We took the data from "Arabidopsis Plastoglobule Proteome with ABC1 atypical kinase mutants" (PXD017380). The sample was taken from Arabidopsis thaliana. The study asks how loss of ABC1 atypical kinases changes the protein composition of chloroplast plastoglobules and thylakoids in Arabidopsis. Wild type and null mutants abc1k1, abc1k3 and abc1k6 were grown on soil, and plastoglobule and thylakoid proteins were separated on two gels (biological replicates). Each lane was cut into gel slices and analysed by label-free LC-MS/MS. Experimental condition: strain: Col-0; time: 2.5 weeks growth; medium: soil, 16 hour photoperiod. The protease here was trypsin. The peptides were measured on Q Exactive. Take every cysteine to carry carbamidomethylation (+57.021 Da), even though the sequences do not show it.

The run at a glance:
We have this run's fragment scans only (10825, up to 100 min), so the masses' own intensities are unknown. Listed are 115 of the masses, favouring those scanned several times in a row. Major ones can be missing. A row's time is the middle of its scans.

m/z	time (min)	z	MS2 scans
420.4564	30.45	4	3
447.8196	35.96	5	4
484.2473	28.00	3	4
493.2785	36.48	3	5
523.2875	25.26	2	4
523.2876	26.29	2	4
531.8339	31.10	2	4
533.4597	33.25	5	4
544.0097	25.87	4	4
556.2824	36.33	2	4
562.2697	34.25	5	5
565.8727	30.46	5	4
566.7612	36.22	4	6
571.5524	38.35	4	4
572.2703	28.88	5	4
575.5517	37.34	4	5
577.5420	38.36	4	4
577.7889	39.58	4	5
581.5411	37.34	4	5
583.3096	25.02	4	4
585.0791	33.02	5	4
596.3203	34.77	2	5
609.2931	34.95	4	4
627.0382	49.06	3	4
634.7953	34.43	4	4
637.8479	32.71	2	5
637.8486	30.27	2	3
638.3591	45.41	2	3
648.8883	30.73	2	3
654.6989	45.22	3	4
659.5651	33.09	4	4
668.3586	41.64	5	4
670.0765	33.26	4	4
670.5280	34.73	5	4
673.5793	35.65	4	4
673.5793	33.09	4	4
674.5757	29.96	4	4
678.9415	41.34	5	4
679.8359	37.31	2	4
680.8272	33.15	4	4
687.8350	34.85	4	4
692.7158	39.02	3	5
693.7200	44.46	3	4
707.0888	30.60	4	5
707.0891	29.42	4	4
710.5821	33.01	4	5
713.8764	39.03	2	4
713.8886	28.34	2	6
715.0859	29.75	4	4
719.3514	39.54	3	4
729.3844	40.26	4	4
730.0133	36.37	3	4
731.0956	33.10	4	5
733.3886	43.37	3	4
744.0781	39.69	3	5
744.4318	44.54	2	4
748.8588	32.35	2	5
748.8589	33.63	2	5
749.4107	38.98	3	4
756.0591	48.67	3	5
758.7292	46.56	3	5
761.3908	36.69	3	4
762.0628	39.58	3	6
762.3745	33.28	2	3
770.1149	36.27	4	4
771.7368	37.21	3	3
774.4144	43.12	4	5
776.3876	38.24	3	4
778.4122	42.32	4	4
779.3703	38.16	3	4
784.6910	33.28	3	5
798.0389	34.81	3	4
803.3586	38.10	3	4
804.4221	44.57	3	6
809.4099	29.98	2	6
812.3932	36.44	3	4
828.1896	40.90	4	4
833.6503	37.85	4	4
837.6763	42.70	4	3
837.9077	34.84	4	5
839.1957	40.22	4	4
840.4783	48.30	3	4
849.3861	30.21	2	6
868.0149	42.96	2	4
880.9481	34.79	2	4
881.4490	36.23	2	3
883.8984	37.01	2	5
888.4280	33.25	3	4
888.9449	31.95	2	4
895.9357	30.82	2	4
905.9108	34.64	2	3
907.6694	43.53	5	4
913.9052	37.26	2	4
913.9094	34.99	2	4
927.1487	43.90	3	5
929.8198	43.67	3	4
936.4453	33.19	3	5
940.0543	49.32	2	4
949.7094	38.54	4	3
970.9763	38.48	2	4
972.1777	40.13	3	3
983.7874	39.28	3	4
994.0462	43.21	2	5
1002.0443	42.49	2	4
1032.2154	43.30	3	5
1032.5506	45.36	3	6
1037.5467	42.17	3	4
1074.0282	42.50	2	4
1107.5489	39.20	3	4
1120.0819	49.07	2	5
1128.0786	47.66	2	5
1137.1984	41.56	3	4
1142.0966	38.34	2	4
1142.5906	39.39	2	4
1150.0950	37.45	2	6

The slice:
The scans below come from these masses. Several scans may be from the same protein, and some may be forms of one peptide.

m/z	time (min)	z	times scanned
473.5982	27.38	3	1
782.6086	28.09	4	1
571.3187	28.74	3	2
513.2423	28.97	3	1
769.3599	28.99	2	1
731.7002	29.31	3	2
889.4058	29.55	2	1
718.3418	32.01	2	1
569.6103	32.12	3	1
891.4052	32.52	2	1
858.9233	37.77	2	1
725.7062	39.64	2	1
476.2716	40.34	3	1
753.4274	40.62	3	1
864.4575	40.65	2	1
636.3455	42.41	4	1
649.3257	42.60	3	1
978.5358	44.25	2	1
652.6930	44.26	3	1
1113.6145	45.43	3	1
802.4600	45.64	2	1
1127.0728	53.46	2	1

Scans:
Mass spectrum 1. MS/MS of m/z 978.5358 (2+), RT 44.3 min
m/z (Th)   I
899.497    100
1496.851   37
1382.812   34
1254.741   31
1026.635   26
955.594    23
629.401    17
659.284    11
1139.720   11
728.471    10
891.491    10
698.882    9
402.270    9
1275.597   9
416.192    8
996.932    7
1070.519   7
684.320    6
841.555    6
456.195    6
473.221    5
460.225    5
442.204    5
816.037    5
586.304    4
Annotated peaks: {"402.27": "y4", "629.40": "y6", "728.47": "y7", "841.56": "y8", "955.59": "y9", "1026.64": "y10", "1139.72": "y11", "1254.74": "y12", "1382.81": "y14", "1496.85": "y15", "899.50": "y18²⁺", "460.23": "b5", "442.20": "b5-H2O", "684.32": "b8-H2O", "416.19": "PGFN internal"}
Peptide candidates:
#1 GTPGFNGADLANLVNIAAIK	near certain, 99%

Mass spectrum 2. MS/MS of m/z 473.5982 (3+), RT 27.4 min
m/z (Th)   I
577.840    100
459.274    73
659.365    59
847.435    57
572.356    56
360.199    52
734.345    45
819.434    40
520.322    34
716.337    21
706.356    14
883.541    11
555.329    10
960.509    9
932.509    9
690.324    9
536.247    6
Annotated peaks: {"360.20": "y3", "459.27": "y4", "572.36": "y5", "883.54": "y8", "520.32": "y9²⁺", "577.84": "y10²⁺", "659.37": "y11²⁺", "536.25": "b4", "734.35": "b6", "847.44": "b7", "960.51": "b8", "555.33": "y5-NH3", "716.34": "b6-H2O", "706.36": "a6", "819.43": "a7"}
Peptide candidates:
#1 TYDRPTIIVANR	near certain, 99%

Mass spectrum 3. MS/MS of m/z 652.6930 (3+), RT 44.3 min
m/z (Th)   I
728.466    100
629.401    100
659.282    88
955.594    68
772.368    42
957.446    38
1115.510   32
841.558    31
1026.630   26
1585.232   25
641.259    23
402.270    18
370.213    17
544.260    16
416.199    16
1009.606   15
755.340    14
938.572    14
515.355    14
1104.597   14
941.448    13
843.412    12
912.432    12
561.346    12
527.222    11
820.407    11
Same neutral mass as scan 1, at another charge and at about the same time. Recurring here: scan 1's y4, y6, y7, y9 and y10.
Annotated peaks: {"402.27": "y4", "515.36": "y5", "629.40": "y6", "728.47": "y7", "955.59": "y9", "1026.63": "y10", "1115.51": "b12", "938.57": "y9-NH3", "1009.61": "y10-NH3"}
Peptide candidates:
#1 GTPGFNGADLANLVNIAAIK	very likely, 90%

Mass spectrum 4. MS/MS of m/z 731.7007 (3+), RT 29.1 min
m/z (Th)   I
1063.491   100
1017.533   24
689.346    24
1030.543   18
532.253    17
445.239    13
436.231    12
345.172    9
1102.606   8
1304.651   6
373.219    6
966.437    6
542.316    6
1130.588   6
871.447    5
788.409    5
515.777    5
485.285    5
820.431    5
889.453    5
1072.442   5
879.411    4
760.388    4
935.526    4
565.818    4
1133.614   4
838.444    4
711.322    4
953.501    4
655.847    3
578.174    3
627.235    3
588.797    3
Annotated peaks: {"879.41": "y8", "966.44": "y9", "1063.49": "y10", "532.25": "y10²⁺", "588.80": "y11²⁺", "1304.65": "y12", "485.29": "b5", "542.32": "b6", "689.35": "b7", "345.17": "b7²⁺", "788.41": "b8", "889.45": "b9", "445.24": "b9²⁺", "1017.53": "b10", "1130.59": "b11", "871.45": "b9-H2O", "436.23": "b9-H2O²⁺", "1102.61": "a11"}
Peptide candidates:
#1 RGSALGM(+15.99)VTQLPSNDETSVSK	very likely, 90%

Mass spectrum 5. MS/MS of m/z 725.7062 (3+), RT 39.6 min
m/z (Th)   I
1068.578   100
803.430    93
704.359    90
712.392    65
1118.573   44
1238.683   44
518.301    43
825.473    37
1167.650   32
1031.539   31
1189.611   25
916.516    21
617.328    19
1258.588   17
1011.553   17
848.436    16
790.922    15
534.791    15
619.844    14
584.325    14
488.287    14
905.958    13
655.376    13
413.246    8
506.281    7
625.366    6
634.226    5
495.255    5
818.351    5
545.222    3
Annotated peaks: {"488.29": "y4", "617.33": "y5", "704.36": "y6", "803.43": "y7", "916.52": "y8", "1031.54": "y9", "1118.57": "y10", "1189.61": "y11", "625.37": "b7", "712.39": "b8", "1258.59": "b14", "495.26": "b6-NH3"}
Peptide candidates:
#1 GQAAIALSSGEASDIVSEELAR selected as M+1	very likely, 90%

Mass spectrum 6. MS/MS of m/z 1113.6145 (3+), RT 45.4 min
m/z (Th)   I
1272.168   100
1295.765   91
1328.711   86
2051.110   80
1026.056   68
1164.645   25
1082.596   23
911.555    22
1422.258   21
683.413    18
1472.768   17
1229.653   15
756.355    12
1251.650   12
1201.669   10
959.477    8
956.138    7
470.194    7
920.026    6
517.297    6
Annotated peaks: {"517.30": "y4", "911.56": "y8", "1295.77": "y12", "920.03": "y17²⁺", "2051.11": "y19", "1026.06": "y19²⁺", "1082.60": "y20²⁺", "1272.17": "y23²⁺", "1328.71": "y24²⁺", "683.41": "b7"}
Peptide candidates:
#1 ALVITNAISEYLPDEQTGKPSSLPALLQELK	very likely, 90%

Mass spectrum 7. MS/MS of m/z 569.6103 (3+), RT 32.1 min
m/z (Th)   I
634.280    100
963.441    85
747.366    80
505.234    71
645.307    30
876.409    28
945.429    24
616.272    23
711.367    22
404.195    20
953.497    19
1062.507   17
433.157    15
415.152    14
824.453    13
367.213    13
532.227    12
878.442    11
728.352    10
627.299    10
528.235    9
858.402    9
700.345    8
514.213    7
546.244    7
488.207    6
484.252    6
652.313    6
Annotated peaks: {"404.20": "y3", "505.23": "y4", "634.28": "y5", "747.37": "y6", "876.41": "y7", "963.44": "y8", "1062.51": "y9", "645.31": "b6", "488.21": "y4-NH3", "616.27": "y5-H2O", "858.40": "y7-H2O", "945.43": "y8-H2O", "627.30": "b6-H2O", "433.16": "SDTE internal"}
Peptide candidates:
#1 LVSDTEVSELETNDR	near certain, 99%

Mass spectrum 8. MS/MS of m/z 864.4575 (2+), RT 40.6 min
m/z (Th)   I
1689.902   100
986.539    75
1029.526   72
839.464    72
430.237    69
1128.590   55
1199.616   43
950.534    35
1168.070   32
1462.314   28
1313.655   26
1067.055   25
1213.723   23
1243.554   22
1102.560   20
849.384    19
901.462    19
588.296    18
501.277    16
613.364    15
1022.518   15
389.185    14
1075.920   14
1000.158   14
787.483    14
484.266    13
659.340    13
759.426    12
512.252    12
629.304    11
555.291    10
Annotated peaks: {"430.24": "y4", "588.30": "y6", "659.34": "y7", "901.46": "y9", "1029.53": "y10", "1128.59": "y11", "1199.62": "y12", "1313.66": "y13", "512.25": "b5-NH3"}
Peptide candidates:
#1 IGMLNAVQELASAPEGK	near certain, 99%

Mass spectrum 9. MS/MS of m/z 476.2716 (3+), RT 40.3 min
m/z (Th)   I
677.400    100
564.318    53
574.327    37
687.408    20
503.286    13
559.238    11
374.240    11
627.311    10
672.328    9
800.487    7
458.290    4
Annotated peaks: {"374.24": "y3", "503.29": "y4", "574.33": "y5", "687.41": "y6", "800.49": "y7", "627.31": "b7"}
Peptide candidates:
#1 DAALQGALLAELNK	very likely, 90%

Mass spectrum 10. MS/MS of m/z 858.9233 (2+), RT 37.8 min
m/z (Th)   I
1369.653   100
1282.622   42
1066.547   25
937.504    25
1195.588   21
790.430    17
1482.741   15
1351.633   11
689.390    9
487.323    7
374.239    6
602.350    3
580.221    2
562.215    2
Annotated peaks: {"374.24": "y4", "487.32": "y5", "602.35": "y6", "689.39": "y7", "790.43": "y8", "937.50": "y9", "1066.55": "y10", "1195.59": "y11", "1282.62": "y12", "1369.65": "y13", "1482.74": "y14", "1351.63": "y13-H2O"}
Peptide candidates:
#1 YAISSEEFTSDLVGAK	near certain, 99%

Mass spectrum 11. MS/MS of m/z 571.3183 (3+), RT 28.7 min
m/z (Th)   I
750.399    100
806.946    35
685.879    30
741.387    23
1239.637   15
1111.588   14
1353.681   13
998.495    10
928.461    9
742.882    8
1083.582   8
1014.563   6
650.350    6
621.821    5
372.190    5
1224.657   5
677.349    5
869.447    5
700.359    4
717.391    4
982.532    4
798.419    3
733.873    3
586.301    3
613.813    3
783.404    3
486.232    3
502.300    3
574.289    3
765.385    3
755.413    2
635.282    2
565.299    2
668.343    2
Annotated peaks: {"502.30": "y4", "717.39": "y6", "1014.56": "y9", "650.35": "y11²⁺", "685.88": "y12²⁺", "750.40": "y13²⁺", "806.95": "y14²⁺", "372.19": "y3-NH3", "700.36": "y6-NH3", "677.35": "y12-NH3²⁺", "741.39": "y13-H2O²⁺", "798.42": "y14-NH3²⁺", "486.23": "EAER internal"}
Peptide candidates:
#1 VLEAERPSISQLQNK	near certain, 99%

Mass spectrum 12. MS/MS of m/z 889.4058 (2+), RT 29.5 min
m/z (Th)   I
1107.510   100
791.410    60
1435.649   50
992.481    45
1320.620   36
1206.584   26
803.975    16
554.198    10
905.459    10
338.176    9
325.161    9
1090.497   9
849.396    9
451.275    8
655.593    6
Annotated peaks: {"338.18": "y2", "451.28": "y3", "791.41": "y6", "905.46": "y7", "992.48": "y8", "1107.51": "y9", "1206.58": "y10", "1320.62": "y11", "1435.65": "y12", "1090.50": "y9-NH3"}
Peptide candidates:
#1 ENVDNVDSNPNEIYR	near certain, 99%

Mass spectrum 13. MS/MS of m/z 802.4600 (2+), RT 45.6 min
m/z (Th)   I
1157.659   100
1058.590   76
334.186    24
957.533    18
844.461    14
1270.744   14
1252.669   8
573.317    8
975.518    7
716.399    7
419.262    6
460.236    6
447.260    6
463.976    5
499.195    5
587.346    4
Annotated peaks: {"587.35": "y5", "716.40": "y6", "844.46": "y7", "957.53": "y8", "1058.59": "y9", "1157.66": "y10", "1270.74": "y11", "447.26": "b4"}
Peptide candidates:
#1 YGLIVTLQEALIDR	near certain, 99%

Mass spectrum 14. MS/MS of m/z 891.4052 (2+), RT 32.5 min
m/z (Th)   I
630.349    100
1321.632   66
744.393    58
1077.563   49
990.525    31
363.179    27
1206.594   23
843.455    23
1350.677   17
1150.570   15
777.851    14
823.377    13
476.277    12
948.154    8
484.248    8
Annotated peaks: {"476.28": "y4", "630.35": "y6", "744.39": "y7", "843.46": "y8", "990.53": "y9", "1077.56": "y10", "1206.59": "y11", "1321.63": "y12"}
Peptide candidates:
#1 ASGNMDESFVNPGISEK	near certain, 99%

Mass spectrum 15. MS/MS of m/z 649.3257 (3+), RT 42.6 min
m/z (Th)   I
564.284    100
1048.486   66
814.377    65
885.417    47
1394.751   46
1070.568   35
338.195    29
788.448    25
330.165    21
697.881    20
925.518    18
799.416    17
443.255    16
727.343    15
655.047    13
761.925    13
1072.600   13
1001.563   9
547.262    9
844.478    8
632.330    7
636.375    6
Annotated peaks: {"564.28": "y4", "727.34": "y5", "814.38": "y6", "885.42": "y7", "1048.49": "y8", "330.17": "b3", "443.26": "b4", "799.42": "b7", "547.26": "y4-NH3"}
Peptide candidates:
#1 LTDLLQDVYASYPEYR	near certain, 99%

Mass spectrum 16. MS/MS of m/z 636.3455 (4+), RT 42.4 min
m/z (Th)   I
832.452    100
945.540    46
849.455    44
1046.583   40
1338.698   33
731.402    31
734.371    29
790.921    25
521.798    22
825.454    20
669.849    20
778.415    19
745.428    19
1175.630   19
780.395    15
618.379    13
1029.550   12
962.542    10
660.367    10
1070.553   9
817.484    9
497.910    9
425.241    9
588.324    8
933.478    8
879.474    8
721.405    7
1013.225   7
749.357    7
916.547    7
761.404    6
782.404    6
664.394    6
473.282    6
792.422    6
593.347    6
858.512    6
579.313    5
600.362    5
Annotated peaks: {"660.37": "y5", "731.40": "y6", "832.45": "y7", "945.54": "y8", "1046.58": "y9", "1175.63": "y10", "588.32": "y10²⁺", "1338.70": "y11", "669.85": "y11²⁺", "734.37": "y12²⁺", "790.92": "y13²⁺", "593.35": "b5", "778.42": "b7", "849.46": "b8", "425.24": "b8²⁺", "962.54": "b9", "1029.55": "y9-NH3", "579.31": "y10-H2O²⁺", "782.40": "y13-NH3²⁺", "761.40": "b7-NH3", "933.48": "b17-NH3²⁺"}
Peptide candidates:
#1 QLHTLANALLEYETLTAEDIKR	near certain, 98%

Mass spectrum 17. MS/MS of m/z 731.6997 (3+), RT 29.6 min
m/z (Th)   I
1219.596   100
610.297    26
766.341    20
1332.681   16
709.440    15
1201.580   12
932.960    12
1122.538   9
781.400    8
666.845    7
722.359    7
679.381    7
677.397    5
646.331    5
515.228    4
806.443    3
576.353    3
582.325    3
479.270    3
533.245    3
Annotated peaks: {"576.35": "y5", "677.40": "y6", "806.44": "y7", "1122.54": "y10", "1219.60": "y11", "610.30": "y11²⁺", "1332.68": "y12", "666.85": "y12²⁺", "781.40": "y14²⁺", "932.96": "y17²⁺", "533.25": "b6", "1201.58": "y11-H2O", "722.36": "y13-NH3²⁺", "515.23": "b6-H2O"}
Peptide candidates:
#1 GSALGM(+15.99)VTQLPSNDETSVSKR	very likely, 90%

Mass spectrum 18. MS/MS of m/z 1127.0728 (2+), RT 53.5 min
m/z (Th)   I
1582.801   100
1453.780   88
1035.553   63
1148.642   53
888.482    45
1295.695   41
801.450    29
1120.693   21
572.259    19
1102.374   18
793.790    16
Annotated peaks: {"801.45": "y7", "888.48": "y8", "1035.55": "y9", "1148.64": "y10", "1295.70": "y11", "1453.78": "y13", "1582.80": "y14", "572.26": "b5"}
Peptide candidates:
#1 DLLDDVEGTFLFSPESLLSR	very likely, 90%

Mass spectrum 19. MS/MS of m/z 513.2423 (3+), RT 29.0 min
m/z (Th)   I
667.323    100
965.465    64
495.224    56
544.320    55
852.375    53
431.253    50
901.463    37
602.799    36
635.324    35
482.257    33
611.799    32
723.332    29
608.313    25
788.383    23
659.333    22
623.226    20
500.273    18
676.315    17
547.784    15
Annotated peaks: {"495.22": "y4", "608.31": "y5", "723.33": "y6", "852.38": "y7", "965.47": "y8", "611.80": "y10²⁺", "676.32": "y11²⁺", "659.33": "y6-CH4SO", "901.46": "y8-CH4SO", "602.80": "y10-H2O²⁺", "667.32": "y11-H2O²⁺", "500.27": "EEKL internal"}
Peptide candidates:
#1 DAEEKLEDLM(+15.99)SNK	near certain, 99%

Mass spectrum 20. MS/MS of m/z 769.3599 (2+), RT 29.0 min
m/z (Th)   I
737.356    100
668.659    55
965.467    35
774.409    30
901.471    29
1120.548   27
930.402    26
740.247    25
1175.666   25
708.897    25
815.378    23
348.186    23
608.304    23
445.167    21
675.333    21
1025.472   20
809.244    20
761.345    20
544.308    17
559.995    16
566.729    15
Annotated peaks: {"348.19": "y3", "608.30": "y5", "965.47": "y8", "815.38": "b7", "930.40": "b8", "544.31": "y5-CH4SO", "1025.47": "b9-H2O", "737.36": "parent-CH4SO²⁺"}
Peptide candidates:
#1 DAEEKLEDLM(+15.99)SNK	very likely, 90%

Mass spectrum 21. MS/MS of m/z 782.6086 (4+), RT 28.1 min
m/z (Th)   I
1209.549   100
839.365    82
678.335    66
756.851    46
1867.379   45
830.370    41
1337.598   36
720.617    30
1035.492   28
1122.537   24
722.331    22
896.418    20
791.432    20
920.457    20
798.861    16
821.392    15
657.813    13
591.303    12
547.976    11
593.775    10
Annotated peaks: {"591.30": "y5", "678.34": "y6", "920.46": "y8", "1035.49": "y9", "1122.54": "y10", "1209.55": "y11", "1337.60": "y12", "593.78": "b10²⁺", "657.81": "b11²⁺", "722.33": "b12²⁺", "839.37": "b14²⁺", "756.85": "b13-H2O²⁺", "830.37": "b14-H2O²⁺"}
Peptide candidates:
#1 KQEM(+15.99)HSLTSQQESM(+15.99)IQSSDEISSDEIK	very likely, 90%

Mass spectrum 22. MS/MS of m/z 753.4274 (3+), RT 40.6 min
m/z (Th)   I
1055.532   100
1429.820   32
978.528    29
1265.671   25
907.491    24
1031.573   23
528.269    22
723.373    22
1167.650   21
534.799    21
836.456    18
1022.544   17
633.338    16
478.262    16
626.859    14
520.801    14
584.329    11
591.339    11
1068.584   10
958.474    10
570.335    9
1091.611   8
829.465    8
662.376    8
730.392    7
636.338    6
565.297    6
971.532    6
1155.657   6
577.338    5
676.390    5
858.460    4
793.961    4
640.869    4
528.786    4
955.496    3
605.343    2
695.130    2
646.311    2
Annotated peaks: {"478.26": "y4", "565.30": "y5", "636.34": "y6", "723.37": "y7", "836.46": "y8", "907.49": "y9", "978.53": "y10", "1091.61": "y11", "1429.82": "y15", "1031.57": "y21²⁺", "829.47": "b8", "1167.65": "b12", "584.33": "b12²⁺", "640.87": "b13²⁺", "676.39": "b14²⁺", "633.34": "PVVEHA internal"}
Peptide candidates:
#1 VPPVVEHAPAGLIAALSASYPAK	very likely, 90%

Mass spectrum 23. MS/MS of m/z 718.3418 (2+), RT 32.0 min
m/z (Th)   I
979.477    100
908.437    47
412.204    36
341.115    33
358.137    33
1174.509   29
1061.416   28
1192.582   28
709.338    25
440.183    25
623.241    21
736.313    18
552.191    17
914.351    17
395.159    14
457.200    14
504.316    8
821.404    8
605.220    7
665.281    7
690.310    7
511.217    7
Annotated peaks: {"504.32": "y4", "821.40": "y7", "908.44": "y8", "979.48": "y9", "1192.58": "y11", "358.14": "b3", "457.20": "b4", "341.12": "b3-NH3", "440.18": "b4-NH3", "511.22": "b5-NH3", "914.35": "b9-H2O", "1061.42": "b10-H2O", "1174.51": "b11-H2O", "709.34": "parent-H2O²⁺"}
Peptide candidates:
#1 QDNVASDSDFIPK	near certain, 99%

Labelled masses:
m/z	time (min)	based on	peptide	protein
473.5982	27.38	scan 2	TYDRPTIIVANR	GWD1
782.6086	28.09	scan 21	KQEM(+15.99)HSLTSQQESM(+15.99)IQSSDEISSDEIK	Uncharacterized protein At5g23890 (Q8H149)
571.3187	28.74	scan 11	VLEAERPSISQLQNK	NAA15
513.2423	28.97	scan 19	DAEEKLEDLM(+15.99)SNK	Uncharacterized protein At5g23890 (Q8H149)
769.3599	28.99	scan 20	DAEEKLEDLM(+15.99)SNK	Uncharacterized protein At5g23890 (Q8H149)
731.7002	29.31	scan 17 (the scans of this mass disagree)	GSALGM(+15.99)VTQLPSNDETSVSKR	FTSH11
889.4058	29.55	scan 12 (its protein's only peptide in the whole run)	ENVDNVDSNPNEIYR	hypothetical protein (A0A7G2F653) (rests on one peptide)
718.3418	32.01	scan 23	QDNVASDSDFIPK	FTSH11
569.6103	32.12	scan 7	LVSDTEVSELETNDR	FTSH11
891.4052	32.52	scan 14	ASGNMDESFVNPGISEK	FTSH11
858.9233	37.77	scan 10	YAISSEEFTSDLVGAK	GWD1
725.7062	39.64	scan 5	GQAAIALSSGEASDIVSEELAR selected as M+1	Uncharacterized protein At5g23890 (Q8H149)
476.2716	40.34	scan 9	DAALQGALLAELNK	FTSH11
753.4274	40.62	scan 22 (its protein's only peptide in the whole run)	VPPVVEHAPAGLIAALSASYPAK	TIC55 (rests on one peptide)
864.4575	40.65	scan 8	IGMLNAVQELASAPEGK	ILA
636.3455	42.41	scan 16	QLHTLANALLEYETLTAEDIKR	FTSH11
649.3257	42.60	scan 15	LTDLLQDVYASYPEYR	GWD1
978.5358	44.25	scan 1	GTPGFNGADLANLVNIAAIK	FTSH11
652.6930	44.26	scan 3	GTPGFNGADLANLVNIAAIK	FTSH11
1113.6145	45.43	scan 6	ALVITNAISEYLPDEQTGKPSSLPALLQELK	FTSH11
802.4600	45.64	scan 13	YGLIVTLQEALIDR	ILA
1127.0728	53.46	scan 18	DLLDDVEGTFLFSPESLLSR	Uncharacterized protein At5g23890 (Q8H149)

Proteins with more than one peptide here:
- Scans 1, 3, 4, 6, 7, 9, 14, 16, 17 and 23: 9 peptides of ATP-dependent zinc metalloprotease FTSH 11, chloroplastic/mitochondrial (FTSH11, Q9FGM0). These scans cover residues 64-76, 91-105, 189-202, 230-260, 263-279, 558-577, 645-666 and 761-782 of its 806 residues.
- Scans 2, 10 and 15: 3 peptides of Alpha-glucan water dikinase 1, chloroplastic (GWD1, Q9SAC6). These scans cover residues 569-584, 968-979 and 1081-1096 of its 1399 residues.
- Scans 5, 18, 19, 20 and 21: 4 peptides of Uncharacterized protein At5g23890 (At5g23890, Q8H149). These scans cover residues 122-148, 528-547, 621-642 and 730-742 of its 946 residues.
- Scans 8 and 13: 2 peptides of Protein ILITYHIA (ILA, F4I893). These scans cover residues 467-483 and 1439-1452 of its 2696 residues.